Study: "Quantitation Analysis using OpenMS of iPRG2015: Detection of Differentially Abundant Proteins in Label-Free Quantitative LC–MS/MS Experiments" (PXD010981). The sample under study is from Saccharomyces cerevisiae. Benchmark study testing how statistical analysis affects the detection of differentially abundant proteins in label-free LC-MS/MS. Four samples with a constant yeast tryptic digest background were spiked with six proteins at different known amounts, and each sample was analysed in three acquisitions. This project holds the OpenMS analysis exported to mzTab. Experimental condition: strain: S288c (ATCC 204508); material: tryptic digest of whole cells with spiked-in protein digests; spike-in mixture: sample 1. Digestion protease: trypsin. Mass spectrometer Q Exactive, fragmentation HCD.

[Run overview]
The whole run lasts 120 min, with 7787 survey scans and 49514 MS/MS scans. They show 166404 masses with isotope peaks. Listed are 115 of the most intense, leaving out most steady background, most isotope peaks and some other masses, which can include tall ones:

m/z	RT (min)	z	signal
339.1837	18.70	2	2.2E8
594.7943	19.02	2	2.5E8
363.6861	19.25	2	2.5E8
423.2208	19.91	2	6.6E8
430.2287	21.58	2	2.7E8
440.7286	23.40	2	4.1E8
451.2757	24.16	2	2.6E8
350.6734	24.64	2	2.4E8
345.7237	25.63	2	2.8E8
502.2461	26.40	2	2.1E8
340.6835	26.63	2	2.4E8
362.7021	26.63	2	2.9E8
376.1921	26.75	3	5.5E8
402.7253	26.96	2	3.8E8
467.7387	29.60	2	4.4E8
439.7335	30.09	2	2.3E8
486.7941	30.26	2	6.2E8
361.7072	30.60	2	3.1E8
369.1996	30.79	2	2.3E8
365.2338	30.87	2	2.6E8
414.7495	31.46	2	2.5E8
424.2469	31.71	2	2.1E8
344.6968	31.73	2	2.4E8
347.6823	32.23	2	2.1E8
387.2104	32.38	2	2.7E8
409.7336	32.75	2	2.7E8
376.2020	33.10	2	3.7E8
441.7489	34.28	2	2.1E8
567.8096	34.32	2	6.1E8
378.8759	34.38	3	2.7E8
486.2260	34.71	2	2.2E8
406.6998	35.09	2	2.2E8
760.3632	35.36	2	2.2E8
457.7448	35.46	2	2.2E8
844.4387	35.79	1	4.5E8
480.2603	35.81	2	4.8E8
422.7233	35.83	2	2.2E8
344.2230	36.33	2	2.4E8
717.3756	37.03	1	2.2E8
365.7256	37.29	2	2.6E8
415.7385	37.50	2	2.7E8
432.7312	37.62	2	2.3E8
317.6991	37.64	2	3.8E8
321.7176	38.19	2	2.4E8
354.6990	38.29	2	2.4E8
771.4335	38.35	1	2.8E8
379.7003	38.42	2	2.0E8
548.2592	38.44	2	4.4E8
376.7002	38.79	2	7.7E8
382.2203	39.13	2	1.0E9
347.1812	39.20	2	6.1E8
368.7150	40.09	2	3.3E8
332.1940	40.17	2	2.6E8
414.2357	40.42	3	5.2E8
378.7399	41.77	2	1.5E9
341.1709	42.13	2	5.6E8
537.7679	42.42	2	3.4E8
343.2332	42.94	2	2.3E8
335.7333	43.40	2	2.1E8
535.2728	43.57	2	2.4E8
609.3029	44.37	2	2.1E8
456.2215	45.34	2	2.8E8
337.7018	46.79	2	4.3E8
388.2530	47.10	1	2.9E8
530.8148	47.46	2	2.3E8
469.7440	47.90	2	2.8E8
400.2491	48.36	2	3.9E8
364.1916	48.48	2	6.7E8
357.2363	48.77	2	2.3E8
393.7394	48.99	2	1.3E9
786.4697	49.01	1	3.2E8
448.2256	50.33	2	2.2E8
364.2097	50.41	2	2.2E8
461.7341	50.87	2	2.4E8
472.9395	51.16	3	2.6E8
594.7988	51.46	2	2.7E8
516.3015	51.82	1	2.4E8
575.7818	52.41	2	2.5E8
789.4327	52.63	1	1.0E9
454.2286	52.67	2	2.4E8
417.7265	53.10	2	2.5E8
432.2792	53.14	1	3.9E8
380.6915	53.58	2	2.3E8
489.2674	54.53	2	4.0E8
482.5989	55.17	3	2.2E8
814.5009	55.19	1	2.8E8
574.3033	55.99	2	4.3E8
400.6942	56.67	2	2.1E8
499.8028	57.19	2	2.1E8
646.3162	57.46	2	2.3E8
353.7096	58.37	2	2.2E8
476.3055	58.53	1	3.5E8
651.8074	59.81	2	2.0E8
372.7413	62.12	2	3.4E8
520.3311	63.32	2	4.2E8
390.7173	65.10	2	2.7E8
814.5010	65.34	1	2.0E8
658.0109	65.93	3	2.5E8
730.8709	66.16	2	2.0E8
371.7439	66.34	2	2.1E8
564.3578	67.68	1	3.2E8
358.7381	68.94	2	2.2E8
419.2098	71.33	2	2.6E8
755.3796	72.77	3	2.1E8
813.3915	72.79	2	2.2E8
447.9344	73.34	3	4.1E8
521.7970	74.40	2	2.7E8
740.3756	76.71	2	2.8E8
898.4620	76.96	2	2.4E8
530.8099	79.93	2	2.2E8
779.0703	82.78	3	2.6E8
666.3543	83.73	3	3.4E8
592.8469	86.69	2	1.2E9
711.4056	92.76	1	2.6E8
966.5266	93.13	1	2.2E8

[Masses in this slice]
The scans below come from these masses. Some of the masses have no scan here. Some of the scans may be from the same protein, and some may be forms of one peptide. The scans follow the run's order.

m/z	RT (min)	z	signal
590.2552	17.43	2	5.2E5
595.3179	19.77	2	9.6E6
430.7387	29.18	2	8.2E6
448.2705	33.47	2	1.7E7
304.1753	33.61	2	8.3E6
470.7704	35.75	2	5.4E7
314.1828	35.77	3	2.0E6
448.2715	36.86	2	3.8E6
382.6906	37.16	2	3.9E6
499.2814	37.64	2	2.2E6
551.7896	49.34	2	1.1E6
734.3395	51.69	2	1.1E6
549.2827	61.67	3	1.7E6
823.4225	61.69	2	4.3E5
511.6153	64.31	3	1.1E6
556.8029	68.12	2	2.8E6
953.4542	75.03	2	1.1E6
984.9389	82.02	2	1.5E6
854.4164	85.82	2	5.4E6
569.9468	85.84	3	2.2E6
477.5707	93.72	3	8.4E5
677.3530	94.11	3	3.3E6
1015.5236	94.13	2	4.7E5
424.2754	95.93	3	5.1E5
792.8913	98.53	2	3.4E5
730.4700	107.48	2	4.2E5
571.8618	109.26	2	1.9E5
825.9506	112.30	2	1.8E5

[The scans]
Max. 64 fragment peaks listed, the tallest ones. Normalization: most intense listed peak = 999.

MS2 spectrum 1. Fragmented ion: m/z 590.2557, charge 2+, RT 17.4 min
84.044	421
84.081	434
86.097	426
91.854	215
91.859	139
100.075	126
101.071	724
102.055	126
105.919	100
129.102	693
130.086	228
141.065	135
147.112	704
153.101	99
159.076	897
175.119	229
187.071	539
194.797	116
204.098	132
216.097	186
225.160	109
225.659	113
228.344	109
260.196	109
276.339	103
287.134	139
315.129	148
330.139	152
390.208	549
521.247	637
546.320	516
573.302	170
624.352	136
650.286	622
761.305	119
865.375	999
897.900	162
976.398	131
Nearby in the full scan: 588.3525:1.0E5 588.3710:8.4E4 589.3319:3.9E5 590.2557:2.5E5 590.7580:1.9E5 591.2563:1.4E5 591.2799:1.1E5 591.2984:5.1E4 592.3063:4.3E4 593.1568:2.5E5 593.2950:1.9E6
Assignments:
- 175.119: y1 +R
- 390.208: y3 +SQ
- 521.247: y4 +M
- 650.286: y5 +E
- 865.375: y7 +SQ
- 187.071: b2 +DA
- 315.129: b3 +Q
- 976.398: y8-NH3
- 159.076: a2
- 287.134: a3
- 216.097: int QS
- 84.044: imm E-H2O
- 101.071: imm Q
- 102.055: imm E
Putative peptide: DAQSQEMSQR
Certainty: almost certain
Could also be: n/a

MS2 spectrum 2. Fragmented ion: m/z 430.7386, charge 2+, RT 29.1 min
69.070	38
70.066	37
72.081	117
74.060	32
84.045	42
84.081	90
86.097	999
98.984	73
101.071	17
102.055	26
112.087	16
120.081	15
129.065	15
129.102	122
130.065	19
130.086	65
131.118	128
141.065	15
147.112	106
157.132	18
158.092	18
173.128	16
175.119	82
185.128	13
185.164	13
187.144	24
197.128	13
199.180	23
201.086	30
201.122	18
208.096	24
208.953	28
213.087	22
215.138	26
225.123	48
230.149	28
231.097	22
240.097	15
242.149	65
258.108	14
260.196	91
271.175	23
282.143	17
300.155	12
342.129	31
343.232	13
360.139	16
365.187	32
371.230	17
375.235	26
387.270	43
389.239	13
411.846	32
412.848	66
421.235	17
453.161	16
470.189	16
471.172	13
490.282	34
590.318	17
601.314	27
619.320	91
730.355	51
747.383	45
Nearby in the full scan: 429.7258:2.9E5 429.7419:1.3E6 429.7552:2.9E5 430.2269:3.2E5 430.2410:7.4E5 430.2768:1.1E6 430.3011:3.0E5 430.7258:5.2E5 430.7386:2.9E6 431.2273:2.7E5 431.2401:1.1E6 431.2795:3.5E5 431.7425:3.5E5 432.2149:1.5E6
Assignments:
- 147.112: y1 +K
- 260.196: y2 +L
- 389.239: y3 +E
- 490.282: y4 +T
- 619.320: y5 +E
- 747.383: y6 +Q
- 242.149: b2 +IQ
- 129.102: y1-H2O
- 130.086: y1-NH3
- 371.230: y3-H2O
- 601.314: y5-H2O
- 730.355: y6-NH3
- 365.187: y6-H2O++
- 225.123: b2-NH3
- 213.087: int ET-H2O
- 231.097: int ET
- 240.097: int QE-H2O
- 258.108: int QE
- 342.129: int ETE-H2O
- 360.139: int ETE
- 74.060: imm T
- 84.045: imm E-H2O
- 84.081: imm K-NH3
- 86.097: imm L/I
- 101.071: imm Q
- 102.055: imm E
Putative peptide: IQETELK
Certainty: almost certain
Could also be: n/a

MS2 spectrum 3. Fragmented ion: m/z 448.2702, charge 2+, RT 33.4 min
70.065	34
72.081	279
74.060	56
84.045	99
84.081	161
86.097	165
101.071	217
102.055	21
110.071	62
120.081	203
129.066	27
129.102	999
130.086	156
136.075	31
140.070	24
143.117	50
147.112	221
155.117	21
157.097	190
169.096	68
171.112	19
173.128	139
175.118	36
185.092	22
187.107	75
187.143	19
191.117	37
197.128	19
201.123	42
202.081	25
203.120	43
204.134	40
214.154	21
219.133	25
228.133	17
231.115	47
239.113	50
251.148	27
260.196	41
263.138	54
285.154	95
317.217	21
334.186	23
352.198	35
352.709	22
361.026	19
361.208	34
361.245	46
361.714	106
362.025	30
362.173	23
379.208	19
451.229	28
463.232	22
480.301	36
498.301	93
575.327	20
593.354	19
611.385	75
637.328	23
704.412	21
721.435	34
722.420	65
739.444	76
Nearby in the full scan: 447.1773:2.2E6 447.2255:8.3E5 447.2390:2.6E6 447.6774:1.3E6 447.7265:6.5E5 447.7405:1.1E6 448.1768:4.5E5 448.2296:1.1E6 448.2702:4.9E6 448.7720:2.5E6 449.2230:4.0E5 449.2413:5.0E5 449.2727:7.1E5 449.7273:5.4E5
Assignments:
- 147.112: y1 +K
- 260.196: y2 +L
- 361.245: y3 +T
- 498.301: y4 +H
- 611.385: y5 +I
- 739.444: y6 +Q
- 157.097: b2 +GV
- 285.154: b3 +Q
- 130.086: y1-NH3
- 721.435: y6-H2O
- 722.420: y6-NH3
- 361.714: y6-NH3++
- 129.102: a2
- 228.133: int VQ
- 239.113: int HT
- 251.148: int IH
- 334.186: int IHT-H2O
- 352.198: int IHT
- 379.208: int QIH
- 72.081: imm V
- 74.060: imm T
- 84.045: imm Q-NH3
- 84.081: imm K-NH3
- 86.097: imm L/I
- 101.071: imm Q
- 110.071: imm H
Putative peptide: GVQIHTLK
Certainty: almost certain
Could also be: n/a

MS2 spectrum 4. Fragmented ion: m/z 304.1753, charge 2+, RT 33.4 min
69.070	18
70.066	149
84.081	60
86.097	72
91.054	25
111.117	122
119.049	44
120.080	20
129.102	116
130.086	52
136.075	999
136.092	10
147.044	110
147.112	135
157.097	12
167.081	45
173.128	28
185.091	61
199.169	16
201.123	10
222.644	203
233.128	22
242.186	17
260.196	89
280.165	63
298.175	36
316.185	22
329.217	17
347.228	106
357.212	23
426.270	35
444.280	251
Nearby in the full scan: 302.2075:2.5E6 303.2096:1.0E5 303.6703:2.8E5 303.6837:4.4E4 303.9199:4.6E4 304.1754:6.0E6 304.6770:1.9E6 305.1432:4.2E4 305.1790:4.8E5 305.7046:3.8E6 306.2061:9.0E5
Assignments: -
Putative peptide: not identified

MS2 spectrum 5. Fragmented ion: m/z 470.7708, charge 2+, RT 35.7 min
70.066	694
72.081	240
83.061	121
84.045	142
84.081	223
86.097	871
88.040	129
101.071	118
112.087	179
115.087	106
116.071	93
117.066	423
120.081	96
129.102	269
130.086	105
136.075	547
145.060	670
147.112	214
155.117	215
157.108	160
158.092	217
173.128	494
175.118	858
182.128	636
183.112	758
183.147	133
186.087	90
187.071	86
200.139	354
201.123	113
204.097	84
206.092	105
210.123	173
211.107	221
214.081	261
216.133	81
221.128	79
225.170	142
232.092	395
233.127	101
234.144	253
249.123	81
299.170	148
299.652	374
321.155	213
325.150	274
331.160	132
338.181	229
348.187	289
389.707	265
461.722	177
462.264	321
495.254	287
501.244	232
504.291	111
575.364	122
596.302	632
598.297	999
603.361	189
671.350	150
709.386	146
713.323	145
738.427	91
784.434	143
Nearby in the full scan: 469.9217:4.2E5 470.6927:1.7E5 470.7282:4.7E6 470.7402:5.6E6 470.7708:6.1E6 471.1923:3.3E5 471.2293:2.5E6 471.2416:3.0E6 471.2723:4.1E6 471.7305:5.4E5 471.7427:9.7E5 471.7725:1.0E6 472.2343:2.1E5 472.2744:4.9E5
Assignments:
- 175.118: y1 +R
- 338.181: y2 +Y
- 671.350: y5 +AYV
- 784.434: y6 +I
- 504.291: b4
- 603.361: b5 +V
- 157.108: y1-H2O
- 158.092: y1-NH3
- 321.155: y2-NH3
- 575.364: a5
- 72.081: imm V
- 86.097: imm L/I
- 112.087: imm R-NH3
- 136.075: imm Y
Putative peptide: RIAYVYR
Certainty: almost certain
Could also be: n/a
Probably mixed in: SGSLTFNSK/2 at m/z 470.74, with b2 145.060, y1 147.112, b3 232.092, y2 234.144, y3 348.187, y4 495.254, y5 596.302, y6 709.386

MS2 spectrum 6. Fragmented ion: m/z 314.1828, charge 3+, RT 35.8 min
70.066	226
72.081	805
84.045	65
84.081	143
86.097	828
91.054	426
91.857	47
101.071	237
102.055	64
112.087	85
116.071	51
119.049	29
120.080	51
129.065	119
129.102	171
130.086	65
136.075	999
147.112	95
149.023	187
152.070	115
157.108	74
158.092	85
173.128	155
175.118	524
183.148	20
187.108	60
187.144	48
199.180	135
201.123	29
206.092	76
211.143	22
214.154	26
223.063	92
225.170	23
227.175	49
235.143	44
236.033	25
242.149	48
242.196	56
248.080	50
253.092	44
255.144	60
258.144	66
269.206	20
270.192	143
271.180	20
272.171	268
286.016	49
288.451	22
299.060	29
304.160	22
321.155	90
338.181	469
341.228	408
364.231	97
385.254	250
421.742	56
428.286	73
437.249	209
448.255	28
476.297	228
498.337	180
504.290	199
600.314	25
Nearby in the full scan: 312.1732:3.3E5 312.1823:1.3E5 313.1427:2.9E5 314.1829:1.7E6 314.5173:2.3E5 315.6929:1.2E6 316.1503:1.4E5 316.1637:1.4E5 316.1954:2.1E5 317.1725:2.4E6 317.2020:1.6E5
The same neutral mass as scan 5, at another charge and at about the same time. Recurring here: that scan's b4, y1 and y2.
Assignments:
- 175.118: y1 +R
- 338.181: y2 +Y
- 437.249: y3 +V
- 600.314: y4 +Y
- 270.192: b2 +RI
- 341.228: b3 +A
- 504.290: b4 +Y
- 157.108: y1-H2O
- 158.092: y1-NH3
- 321.155: y2-NH3
- 242.196: a2
- 476.297: a4
- 72.081: imm V
- 86.097: imm L/I
- 112.087: imm R-NH3
- 136.075: imm Y
Putative peptide: RIAYVYR
Certainty: almost certain
Could also be: n/a

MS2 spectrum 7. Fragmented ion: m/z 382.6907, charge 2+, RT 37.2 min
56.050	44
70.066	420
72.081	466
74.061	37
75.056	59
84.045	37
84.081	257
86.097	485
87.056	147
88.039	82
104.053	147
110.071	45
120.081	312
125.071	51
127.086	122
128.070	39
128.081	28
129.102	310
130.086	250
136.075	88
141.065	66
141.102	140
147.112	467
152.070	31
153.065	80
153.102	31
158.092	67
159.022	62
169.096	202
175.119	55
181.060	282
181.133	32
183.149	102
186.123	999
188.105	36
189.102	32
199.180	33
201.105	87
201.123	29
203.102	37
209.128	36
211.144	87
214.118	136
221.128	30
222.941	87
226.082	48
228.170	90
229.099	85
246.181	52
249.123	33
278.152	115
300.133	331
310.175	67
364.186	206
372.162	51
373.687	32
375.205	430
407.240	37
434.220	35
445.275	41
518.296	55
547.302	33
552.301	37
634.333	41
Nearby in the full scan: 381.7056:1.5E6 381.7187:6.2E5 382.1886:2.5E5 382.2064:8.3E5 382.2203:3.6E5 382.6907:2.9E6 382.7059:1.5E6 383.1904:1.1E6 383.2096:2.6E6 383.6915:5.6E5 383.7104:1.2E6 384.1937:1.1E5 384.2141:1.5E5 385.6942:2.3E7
Assignments: -
Putative peptide: not identified

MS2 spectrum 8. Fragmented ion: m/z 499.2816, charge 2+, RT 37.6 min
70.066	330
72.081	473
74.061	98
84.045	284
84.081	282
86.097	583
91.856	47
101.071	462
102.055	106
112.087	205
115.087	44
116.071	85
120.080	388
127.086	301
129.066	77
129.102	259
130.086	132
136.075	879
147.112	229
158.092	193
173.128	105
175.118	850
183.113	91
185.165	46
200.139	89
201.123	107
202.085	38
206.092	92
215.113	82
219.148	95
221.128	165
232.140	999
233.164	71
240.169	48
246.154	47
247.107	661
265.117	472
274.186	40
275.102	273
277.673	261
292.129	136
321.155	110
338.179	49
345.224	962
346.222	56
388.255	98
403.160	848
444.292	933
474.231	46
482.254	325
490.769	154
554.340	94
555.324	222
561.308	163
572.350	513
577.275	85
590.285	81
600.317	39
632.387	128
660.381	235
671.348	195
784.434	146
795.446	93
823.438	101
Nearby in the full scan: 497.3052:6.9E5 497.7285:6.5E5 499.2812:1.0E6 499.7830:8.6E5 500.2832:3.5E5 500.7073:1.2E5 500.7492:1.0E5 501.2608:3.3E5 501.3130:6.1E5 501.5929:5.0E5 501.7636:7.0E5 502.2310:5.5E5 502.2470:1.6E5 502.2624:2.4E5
Compared with scan 5, the neutral mass is about 57.02 Da heavier. The peaks in common include scan 5's y1, y2, y5 and y6. Shifted by that mass: that scan's b4 to 561.308, b5 to 660.381.
Assignments:
- 175.118: y1 +R
- 338.179: y2 +Y
- 600.317: y4 +YV
- 671.348: y5 +A
- 784.434: y6 +I
- 561.308: b4
- 660.381: b5 +V
- 823.438: b6 +Y
- 158.092: y1-NH3
- 321.155: y2-NH3
- 632.387: a5
- 795.446: a6
- 490.769: p-NH3++
- 72.081: imm V
- 86.097: imm L/I
- 112.087: imm R-NH3
- 136.075: imm Y
Putative peptide: [Carbamidomethyl]-RIAYVYR
Certainty: more likely than not
Could also be: n/a

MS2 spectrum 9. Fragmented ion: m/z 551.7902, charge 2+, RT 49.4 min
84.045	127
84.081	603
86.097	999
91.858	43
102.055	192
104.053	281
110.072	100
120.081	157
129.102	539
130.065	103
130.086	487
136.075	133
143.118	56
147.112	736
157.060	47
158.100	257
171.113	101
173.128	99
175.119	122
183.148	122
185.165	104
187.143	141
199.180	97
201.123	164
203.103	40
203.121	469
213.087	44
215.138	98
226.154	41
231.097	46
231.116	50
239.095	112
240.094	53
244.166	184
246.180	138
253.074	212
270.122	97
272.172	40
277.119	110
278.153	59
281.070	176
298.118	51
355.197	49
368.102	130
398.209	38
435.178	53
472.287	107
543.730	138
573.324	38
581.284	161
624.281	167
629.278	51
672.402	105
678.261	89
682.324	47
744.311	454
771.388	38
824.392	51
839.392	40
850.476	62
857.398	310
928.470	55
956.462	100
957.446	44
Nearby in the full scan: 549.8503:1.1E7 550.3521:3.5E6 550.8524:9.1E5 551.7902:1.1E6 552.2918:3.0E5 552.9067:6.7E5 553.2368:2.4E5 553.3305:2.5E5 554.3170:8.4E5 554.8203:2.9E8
Assignments:
- 147.112: y1 +K
- 246.180: y2 +V
- 629.278: b5
- 744.311: b6 +D
- 857.398: b7 +L
- 956.462: b8 +V
- 129.102: y1-H2O
- 130.086: y1-NH3
- 839.392: b7-H2O
- 102.055: a1
- 928.470: a8
- 84.045: imm E-H2O
- 84.081: imm K-NH3
- 86.097: imm L/I
Putative peptide: EDRLDDLVK
Certainty: highly likely
Could also be: n/a

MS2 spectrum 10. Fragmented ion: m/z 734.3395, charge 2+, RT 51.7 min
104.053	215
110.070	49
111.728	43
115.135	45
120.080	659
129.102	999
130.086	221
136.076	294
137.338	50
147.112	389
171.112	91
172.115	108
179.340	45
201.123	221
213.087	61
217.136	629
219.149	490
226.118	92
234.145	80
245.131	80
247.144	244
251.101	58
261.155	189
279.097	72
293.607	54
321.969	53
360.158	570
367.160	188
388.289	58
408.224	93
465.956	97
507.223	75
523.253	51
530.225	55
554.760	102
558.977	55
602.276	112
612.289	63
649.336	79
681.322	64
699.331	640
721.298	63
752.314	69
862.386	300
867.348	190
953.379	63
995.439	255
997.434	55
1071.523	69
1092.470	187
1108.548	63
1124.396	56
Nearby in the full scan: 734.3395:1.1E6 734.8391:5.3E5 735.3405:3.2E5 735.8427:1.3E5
Assignments:
- 147.112: y1 +K
- 261.155: y2 +N
- 408.224: y3 +F
- 523.253: y4 +D
- 752.314: y6 +ND
- 867.348: y7 +D
- 995.439: y8 +K
- 554.760: y9++ +I
- 245.131: b2 +MI
- 360.158: b3 +D
- 129.102: y1-H2O
- 130.086: y1-NH3
- 699.331: b6-NH3
- 217.136: a2
- 104.053: imm M
- 120.080: imm F
Putative peptide: MIDIKDNDDFNK
Certainty: almost certain
Could also be: n/a

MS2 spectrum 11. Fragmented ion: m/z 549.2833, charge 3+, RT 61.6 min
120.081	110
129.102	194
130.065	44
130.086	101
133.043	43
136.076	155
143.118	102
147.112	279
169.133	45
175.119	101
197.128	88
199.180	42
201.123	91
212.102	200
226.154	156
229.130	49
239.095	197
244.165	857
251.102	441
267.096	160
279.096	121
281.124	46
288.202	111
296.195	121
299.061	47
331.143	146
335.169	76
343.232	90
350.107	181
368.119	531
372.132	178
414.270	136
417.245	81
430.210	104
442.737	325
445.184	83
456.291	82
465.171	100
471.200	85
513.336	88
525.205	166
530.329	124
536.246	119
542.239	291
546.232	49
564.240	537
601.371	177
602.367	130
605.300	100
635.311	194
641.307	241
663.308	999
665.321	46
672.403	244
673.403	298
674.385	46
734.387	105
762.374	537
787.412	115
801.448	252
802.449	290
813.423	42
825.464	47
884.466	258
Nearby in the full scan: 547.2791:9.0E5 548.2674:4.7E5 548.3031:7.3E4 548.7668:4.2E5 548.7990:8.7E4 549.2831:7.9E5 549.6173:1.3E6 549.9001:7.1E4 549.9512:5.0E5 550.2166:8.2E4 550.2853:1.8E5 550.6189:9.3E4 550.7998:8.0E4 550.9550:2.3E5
Assignments:
- 147.112: y1 +K
- 244.165: y2 +P
- 343.232: y3 +V
- 414.270: y4 +A
- 513.336: y5 +V
- 787.412: y7 +NC[Carbamidomethyl]
- 884.466: y8 +P
- 442.737: y8++
- 368.119: b3 +DDH
- 465.171: b4 +P
- 564.240: b5 +V
- 663.308: b6 +V
- 762.374: b7 +V
- 129.102: y1-H2O
- 130.086: y1-NH3
- 226.154: y2-H2O
- 350.107: b3-H2O
- 546.232: b5-H2O
- 536.246: a5
- 635.311: a6
- 734.387: a7
- 169.133: int PV-CO
- 197.128: int PV
- 212.102: int PN
- 296.195: int PVV
- 331.143: int C[Carbamidomethyl]VA
- 372.132: int PNC[Carbamidomethyl]
- 430.210: int C[Carbamidomethyl]VAV
- 445.184: int NC[Carbamidomethyl]VA
- 471.200: int VPNC[Carbamidomethyl]
- 542.239: int PNC[Carbamidomethyl]VA
- 641.307: int PNC[Carbamidomethyl]VAV
- 133.043: imm C(cam)
Putative peptide: DDHPVVVPNC[Carbamidomethyl]VAVPK
Certainty: almost certain
Could also be: n/a

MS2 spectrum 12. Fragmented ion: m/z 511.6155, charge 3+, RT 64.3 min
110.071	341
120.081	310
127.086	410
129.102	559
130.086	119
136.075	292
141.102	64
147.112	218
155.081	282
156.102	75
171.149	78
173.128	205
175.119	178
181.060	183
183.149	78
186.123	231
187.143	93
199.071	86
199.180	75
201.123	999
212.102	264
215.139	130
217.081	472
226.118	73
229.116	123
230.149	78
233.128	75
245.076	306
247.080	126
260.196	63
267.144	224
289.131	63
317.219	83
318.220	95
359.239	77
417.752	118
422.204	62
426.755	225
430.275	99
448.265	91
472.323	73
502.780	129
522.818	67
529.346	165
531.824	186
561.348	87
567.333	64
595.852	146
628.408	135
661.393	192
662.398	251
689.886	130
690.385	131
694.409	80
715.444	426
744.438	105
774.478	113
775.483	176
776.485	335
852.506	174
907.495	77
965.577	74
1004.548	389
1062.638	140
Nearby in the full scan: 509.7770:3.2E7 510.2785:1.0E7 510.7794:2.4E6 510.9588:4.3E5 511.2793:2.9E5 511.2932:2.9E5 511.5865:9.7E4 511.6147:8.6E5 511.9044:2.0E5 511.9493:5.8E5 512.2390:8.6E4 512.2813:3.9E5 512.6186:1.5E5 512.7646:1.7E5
Assignments:
- 175.119: y1 +R
- 430.275: y4 +IAA
- 529.346: y5 +V
- 628.408: y6 +V
- 715.444: y7 +S
- 852.506: y8 +H
- 426.755: y8++
- 965.577: y9 +L
- 1062.638: y10 +P
- 531.824: y10++
- 595.852: y12++ +GA
- 689.886: y14++ +GM
- 155.081: b2 +GP
- 212.102: b3 +G
- 417.752: y8-H2O++
- 522.818: y10-H2O++
- 127.086: a2
- 226.118: int GAP
- 110.071: imm H
- 690.385: y14++ iso1
Putative peptide: GPGMGAPLHSVVIAAR
Certainty: almost certain
Could also be: n/a

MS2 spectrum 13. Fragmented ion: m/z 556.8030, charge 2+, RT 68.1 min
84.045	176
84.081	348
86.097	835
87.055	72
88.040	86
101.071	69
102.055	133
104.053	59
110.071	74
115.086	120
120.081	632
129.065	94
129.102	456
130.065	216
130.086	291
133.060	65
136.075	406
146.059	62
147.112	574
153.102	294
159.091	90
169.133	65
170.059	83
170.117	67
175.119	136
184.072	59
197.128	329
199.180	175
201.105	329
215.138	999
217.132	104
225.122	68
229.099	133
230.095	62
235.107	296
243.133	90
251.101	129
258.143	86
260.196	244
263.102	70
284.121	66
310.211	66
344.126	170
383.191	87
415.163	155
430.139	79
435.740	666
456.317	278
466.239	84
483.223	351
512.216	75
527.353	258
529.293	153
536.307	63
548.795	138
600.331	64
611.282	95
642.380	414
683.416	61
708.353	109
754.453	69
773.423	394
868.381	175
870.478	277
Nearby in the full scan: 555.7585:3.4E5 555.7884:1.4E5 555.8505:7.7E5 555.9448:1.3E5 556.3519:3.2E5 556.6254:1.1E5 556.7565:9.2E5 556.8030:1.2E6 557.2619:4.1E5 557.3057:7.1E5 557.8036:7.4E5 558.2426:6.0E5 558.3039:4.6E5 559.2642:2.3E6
Assignments:
- 147.112: y1 +K
- 260.196: y2 +L
- 456.317: y4 +PV
- 527.353: y5 +A
- 642.380: y6 +D
- 773.423: y7 +M
- 870.478: y8 +P
- 435.740: y8++
- 243.133: b2 +EI
- 129.102: y1-H2O
- 130.086: y1-NH3
- 225.122: b2-H2O
- 102.055: a1
- 215.138: a2
- 169.133: int PV-CO
- 197.128: int PV
- 201.105: int PM-CO
- 229.099: int PM
- 284.121: int DAP
- 310.211: int PVL
- 344.126: int PMD
- 383.191: int DAPV
- 415.163: int PMDA
- 512.216: int PMDAP
- 611.282: int PMDAPV
- 84.045: imm E-H2O
- 84.081: imm K-NH3
- 86.097: imm L/I
- 88.040: imm D
- 104.053: imm M
Putative peptide: EIPMDAPVLK
Certainty: almost certain
Could also be: n/a

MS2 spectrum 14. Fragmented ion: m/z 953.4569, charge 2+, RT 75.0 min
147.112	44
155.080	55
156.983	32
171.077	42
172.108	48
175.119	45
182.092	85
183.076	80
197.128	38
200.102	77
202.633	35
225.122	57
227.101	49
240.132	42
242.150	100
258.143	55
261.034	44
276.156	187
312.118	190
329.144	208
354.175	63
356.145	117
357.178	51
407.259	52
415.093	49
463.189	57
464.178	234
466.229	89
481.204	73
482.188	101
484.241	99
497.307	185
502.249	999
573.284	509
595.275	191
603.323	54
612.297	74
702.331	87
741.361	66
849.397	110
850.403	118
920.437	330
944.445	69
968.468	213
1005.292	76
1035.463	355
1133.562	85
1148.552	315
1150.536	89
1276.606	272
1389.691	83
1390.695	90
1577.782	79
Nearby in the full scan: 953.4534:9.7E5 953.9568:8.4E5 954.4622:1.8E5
Assignments:
- 147.112: y1 +K
- 276.156: y2 +E
- 502.249: y4 +PE
- 573.284: y5 +A
- 702.331: y6 +E
- 849.397: y7 +F
- 920.437: y8 +A
- 1035.463: y9 +D
- 1148.552: y10 +L
- 1276.606: y11 +Q
- 1389.691: y12 +L
- 1577.782: y14 +ST
- 200.102: b2 +QA
- 329.144: b3 +E
- 258.143: y2-H2O
- 484.241: y4-H2O
- 182.092: b2-H2O
- 183.076: b2-NH3
- 312.118: b3-NH3
- 612.297: b6-H2O
- 968.468: b9-H2O
- 172.108: a2
- 944.445: p-H2O++
- 227.101: int PE
- 242.150: int LQ
- 356.145: int PEE
- 357.178: int QLD
- 850.403: y7 iso1
- 1390.695: y12 iso1
Putative peptide: QAESTLQLDAFEAPEEK
Certainty: almost certain
Could also be: n/a

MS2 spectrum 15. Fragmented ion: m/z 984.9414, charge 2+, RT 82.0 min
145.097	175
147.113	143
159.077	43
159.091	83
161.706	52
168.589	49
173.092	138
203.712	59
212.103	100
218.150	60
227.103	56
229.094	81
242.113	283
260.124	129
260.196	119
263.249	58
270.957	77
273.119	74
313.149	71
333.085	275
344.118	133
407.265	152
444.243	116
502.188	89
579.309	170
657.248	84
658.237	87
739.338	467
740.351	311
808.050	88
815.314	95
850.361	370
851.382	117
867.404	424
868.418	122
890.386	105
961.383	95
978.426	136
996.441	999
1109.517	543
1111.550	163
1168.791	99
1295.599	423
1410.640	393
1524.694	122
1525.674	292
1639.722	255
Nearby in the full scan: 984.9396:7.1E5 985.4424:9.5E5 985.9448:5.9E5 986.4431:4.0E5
Assignments:
- 147.113: y1 +K
- 260.196: y2 +L
- 407.265: y3 +F
- 579.309: y5 +GD
- 739.338: y6 +C[Carbamidomethyl]
- 867.404: y7 +Q
- 996.441: y8 +E
- 1109.517: y9 +I
- 1295.599: y10 +W
- 1410.640: y11 +D
- 1524.694: y12 +N
- 173.092: b2 +TA
- 260.124: b3 +S
- 850.361: y7-NH3
- 978.426: y8-H2O
- 890.386: y15-NH3++
- 242.113: b3-H2O
- 313.149: b4-H2O
- 657.248: b7-NH3
- 145.097: a2
- 159.077: int AS
- 229.094: int NN
- 273.119: int SAN
- 333.085: int C[Carbamidomethyl]GD
- 344.118: int NND
- 159.091: imm W
Putative peptide: TASANNDWIEQC[Carbamidomethyl]GDFLK
Certainty: almost certain
Could also be: n/a

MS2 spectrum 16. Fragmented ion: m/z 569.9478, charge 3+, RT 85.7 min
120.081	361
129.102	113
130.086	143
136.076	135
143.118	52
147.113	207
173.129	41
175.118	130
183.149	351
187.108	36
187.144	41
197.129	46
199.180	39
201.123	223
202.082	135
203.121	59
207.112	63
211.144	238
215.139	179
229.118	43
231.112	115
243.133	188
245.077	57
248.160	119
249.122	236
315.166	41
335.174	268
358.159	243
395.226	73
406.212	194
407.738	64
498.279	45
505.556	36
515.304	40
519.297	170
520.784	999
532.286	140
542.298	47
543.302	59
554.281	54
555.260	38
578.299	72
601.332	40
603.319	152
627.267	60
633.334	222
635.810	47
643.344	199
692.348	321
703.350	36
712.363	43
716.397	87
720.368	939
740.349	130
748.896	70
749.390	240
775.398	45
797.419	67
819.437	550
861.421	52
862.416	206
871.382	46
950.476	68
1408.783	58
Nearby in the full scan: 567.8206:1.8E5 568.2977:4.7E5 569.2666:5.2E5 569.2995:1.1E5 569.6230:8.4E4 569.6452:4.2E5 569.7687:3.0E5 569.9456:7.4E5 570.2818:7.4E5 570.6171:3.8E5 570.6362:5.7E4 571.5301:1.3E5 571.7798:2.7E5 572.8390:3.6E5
Assignments:
- 147.113: y1 +K
- 335.174: y3 +GM
- 406.212: y4 +A
- 519.297: y5 +L
- 633.334: y6 +N
- 720.368: y7 +S
- 819.437: y8 +V
- 950.476: y9 +M
- 243.133: b2 +IE
- 358.159: b3 +D
- 129.102: y1-H2O
- 130.086: y1-NH3
- 740.349: b7-H2O
- 871.382: b8-H2O
- 215.139: a2
- 315.166: int SNL
Putative peptide: IEDIEGTMVSNLAGMK
Certainty: almost certain
Could also be: n/a

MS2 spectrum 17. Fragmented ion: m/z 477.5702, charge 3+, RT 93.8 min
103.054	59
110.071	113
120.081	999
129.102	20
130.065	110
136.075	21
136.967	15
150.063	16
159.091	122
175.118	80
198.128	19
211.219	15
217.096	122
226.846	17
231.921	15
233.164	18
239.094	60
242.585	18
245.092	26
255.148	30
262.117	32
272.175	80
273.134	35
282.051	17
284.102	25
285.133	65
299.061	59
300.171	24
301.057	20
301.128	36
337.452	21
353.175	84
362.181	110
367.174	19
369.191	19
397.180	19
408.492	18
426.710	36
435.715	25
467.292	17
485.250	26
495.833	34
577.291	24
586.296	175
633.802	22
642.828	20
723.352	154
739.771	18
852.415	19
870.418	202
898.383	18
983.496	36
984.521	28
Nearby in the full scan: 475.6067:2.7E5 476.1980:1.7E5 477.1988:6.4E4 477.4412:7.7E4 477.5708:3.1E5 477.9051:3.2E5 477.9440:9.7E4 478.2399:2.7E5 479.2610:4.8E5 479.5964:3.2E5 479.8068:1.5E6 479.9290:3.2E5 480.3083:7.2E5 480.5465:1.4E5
Assignments:
- 175.118: y1 +R
- 485.250: y3 +YF
- 586.296: y4 +T
- 723.352: y5 +H
- 362.181: y5++
- 870.418: y6 +F
- 435.715: y6++
- 983.496: y7 +L
- 262.117: b2 +FN
- 353.175: y5-H2O++
- 852.415: y6-H2O
- 426.710: y6-H2O++
- 633.802: y9-NH3++
- 245.092: b2-NH3
- 272.175: int WL-CO
- 273.134: int NW-CO
- 285.133: int FH
- 300.171: int WL
- 301.128: int NW
- 110.071: imm H
- 120.081: imm F
- 136.075: imm Y
- 159.091: imm W
Putative peptide: FNWLFHTYFR
Certainty: almost certain
Could also be: n/a

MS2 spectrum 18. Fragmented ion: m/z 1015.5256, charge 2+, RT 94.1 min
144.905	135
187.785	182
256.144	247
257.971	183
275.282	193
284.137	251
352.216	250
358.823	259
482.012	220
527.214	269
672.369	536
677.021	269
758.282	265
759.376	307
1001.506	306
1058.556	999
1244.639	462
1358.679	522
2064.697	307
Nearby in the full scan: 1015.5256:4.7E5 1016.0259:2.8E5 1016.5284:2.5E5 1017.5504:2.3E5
Assignments:
- 672.369: y5
- 759.376: b6
- 1058.556: b9 +TVV
- 1244.639: b10 +W
- 1358.679: b11 +N
- 256.144: int PW-CO
- 284.137: int PW
Putative peptide: RYNLPDTVVWNPWIEK
Certainty: highly likely
Could also be: n/a

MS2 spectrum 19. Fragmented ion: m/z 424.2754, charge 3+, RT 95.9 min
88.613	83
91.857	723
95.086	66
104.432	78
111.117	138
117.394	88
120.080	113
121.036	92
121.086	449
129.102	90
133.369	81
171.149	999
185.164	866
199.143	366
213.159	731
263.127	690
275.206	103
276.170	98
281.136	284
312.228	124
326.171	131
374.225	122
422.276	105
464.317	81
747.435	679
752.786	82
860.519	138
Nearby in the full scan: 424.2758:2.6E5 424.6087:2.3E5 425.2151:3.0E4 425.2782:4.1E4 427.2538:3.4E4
Assignments:
- 275.206: y2 +KK
- 422.276: y3 +F
- 747.435: y6 +PDI
- 374.225: y6++
- 860.519: y7 +I
- 199.143: b2 +VV
- 312.228: b3 +L
- 129.102: y1-H2O
- 171.149: a2
- 326.171: int IPD
- 120.080: imm F
Putative peptide: VVLVIPDIFKK
Certainty: almost certain
Could also be: n/a

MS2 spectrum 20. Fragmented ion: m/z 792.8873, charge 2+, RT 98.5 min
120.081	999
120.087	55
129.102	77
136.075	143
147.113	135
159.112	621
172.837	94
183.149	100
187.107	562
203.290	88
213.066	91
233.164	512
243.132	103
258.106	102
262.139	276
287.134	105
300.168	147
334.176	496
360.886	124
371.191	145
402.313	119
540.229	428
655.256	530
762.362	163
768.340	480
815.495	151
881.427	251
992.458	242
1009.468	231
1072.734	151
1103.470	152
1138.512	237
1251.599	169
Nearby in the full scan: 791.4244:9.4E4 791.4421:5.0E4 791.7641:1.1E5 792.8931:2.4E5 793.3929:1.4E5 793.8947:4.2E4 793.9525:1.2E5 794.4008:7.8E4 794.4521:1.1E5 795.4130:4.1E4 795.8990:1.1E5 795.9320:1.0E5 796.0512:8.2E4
Assignments:
- 147.113: y1 +K
- 262.139: y2 +D
- 540.229: y4 +YD
- 655.256: y5 +D
- 768.340: y6 +I
- 881.427: y7 +L
- 1251.599: y10 +LEQ
- 187.107: b2 +SV
- 334.176: b3 +F
- 129.102: y1-H2O
- 992.458: y8-NH3
- 159.112: a2
- 243.132: int LE
- 258.106: int EQ
- 371.191: int LEQ
- 120.081: imm F
- 136.075: imm Y
Putative peptide: SVFLEQLIDYDDK
Certainty: highly likely
Could also be: n/a

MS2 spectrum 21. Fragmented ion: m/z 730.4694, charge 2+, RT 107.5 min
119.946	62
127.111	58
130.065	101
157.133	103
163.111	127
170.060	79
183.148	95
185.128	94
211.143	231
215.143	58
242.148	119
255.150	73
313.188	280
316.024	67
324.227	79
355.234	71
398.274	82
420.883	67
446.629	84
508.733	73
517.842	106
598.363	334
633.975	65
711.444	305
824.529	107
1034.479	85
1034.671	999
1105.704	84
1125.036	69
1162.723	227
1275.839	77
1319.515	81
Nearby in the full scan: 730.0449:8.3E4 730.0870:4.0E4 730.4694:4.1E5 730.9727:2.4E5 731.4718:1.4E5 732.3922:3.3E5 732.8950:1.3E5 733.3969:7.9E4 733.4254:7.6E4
Assignments:
- 598.363: y6
- 711.444: y7 +L
- 824.529: y8 +L
- 1034.671: y10 +PL
- 517.842: y10++
- 1105.704: y11 +A
- 1162.723: y12 +G
- 185.128: b2 +AI
- 355.234: b4 +IG
- 157.133: a2
- 183.148: int PL-CO
- 211.143: int PL
- 242.148: int IGA
- 324.227: int PLL
Putative peptide: AIIGAPLLLGGPVLR
Certainty: almost certain
Could also be: n/a

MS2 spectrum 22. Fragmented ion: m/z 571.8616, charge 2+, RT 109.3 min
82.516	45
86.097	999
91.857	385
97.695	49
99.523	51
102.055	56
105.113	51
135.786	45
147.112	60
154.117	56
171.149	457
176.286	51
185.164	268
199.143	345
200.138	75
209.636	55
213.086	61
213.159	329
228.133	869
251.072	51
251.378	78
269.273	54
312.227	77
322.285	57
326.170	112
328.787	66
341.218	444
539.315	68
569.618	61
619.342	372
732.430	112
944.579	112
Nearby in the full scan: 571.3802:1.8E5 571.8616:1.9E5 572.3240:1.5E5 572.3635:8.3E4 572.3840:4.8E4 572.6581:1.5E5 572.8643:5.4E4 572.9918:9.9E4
Compared with scan 19, this peptide measures about 128.10 Da lighter. Recurring here: that scan's b2 and b3. Moved by the same mass: that scan's y2 to 147.112 (y1 here), y6 to 619.342 (y5 here), y7 to 732.430 (y6 here).
Assignments:
- 147.112: y1 +K
- 619.342: y5
- 732.430: y6 +I
- 944.579: y8 +LV
- 199.143: b2 +VV
- 312.227: b3 +L
- 171.149: a2
- 185.164: int VL-CO
- 213.086: int PD
- 213.159: int VL
- 326.170: int IPD
- 86.097: imm L/I
Putative peptide: VVLVIPDIFK
Certainty: almost certain
Could also be: n/a

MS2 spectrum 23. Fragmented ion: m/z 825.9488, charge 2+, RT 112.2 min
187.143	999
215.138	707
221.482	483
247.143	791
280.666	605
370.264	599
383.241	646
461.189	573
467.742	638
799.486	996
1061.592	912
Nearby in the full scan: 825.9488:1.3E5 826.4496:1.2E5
Assignments:
- 799.486: y7
- 1061.592: y9 +DF
- 215.138: b2 +TI
- 187.143: a2
- 247.143: int FV
Putative peptide: TIFVEDFPTDLILK
Certainty: about even
Could also be: n/a

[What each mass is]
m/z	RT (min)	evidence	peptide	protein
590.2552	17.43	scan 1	DAQSQEMSQR	UTP21
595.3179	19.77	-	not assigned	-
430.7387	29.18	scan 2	IQETELK	RPT6
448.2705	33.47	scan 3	GVQIHTLK	YMR099C
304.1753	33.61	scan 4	not assigned	-
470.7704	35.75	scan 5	RIAYVYR	RPL33A (or a close relative)
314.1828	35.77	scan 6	RIAYVYR	RPL33A (or a close relative)
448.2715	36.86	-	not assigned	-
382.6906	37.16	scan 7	not assigned	-
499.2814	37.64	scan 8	[Carbamidomethyl]-RIAYVYR (uncertain)	RPL33A (or a close relative), if the peptide is right
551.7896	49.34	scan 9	EDRLDDLVK	UTP21
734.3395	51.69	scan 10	MIDIKDNDDFNK	NOP9
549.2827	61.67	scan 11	DDHPVVVPNC[Carbamidomethyl]VAVPK	ARP8
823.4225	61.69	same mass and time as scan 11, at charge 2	DDHPVVVPNC[Carbamidomethyl]VAVPK	ARP8
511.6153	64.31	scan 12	GPGMGAPLHSVVIAAR	KAE1
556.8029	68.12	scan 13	EIPMDAPVLK	AST1
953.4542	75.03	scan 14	QAESTLQLDAFEAPEEK	NOP9
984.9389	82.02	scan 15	TASANNDWIEQC[Carbamidomethyl]GDFLK	AST1 (or a close relative)
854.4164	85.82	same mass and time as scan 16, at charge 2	IEDIEGTMVSNLAGMK	YMR099C
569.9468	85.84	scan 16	IEDIEGTMVSNLAGMK	YMR099C
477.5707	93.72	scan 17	FNWLFHTYFR	YMR099C
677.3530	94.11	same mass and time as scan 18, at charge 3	RYNLPDTVVWNPWIEK	YMR099C
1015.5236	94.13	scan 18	RYNLPDTVVWNPWIEK	YMR099C
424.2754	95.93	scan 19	VVLVIPDIFKK	ARP8
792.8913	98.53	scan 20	SVFLEQLIDYDDK	NOP9
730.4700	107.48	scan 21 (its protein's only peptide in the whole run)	AIIGAPLLLGGPVLR	PAC11 (rests on one peptide)
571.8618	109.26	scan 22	VVLVIPDIFK	ARP8
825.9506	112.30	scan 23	TIFVEDFPTDLILK (uncertain)	SPC34, if the peptide is right

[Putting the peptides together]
- Scans 1 and 9: 2 peptides of U3 small nucleolar RNA-associated protein 21 (UTP21, Q06078). These scans cover residues 383-392 and 919-927 of its 939 residues.
- Scans 3, 16, 17 and 18: 4 peptides of Glucose-6-phosphate 1-epimerase (YMR099C, Q03161). These scans cover residues 154-179 and 221-244 of its 297 residues.
- Scans 10, 14 and 20: 3 peptides of Nucleolar protein 9 (NOP9, P47077). These scans cover residues 66-82, 239-250 and 488-500 of its 666 residues.
- Scans 11, 19 and 22: 3 peptides of Actin-like protein ARP8 (ARP8, Q12386). These scans cover residues 285-299 and 450-460 of its 881 residues.
- Scans 13 and 15: 2 peptides of Protein AST1 (AST1, P35183). These scans cover residues 27-36 and 373-389 of its 429 residues. 1 of the peptides could also come from a close relative.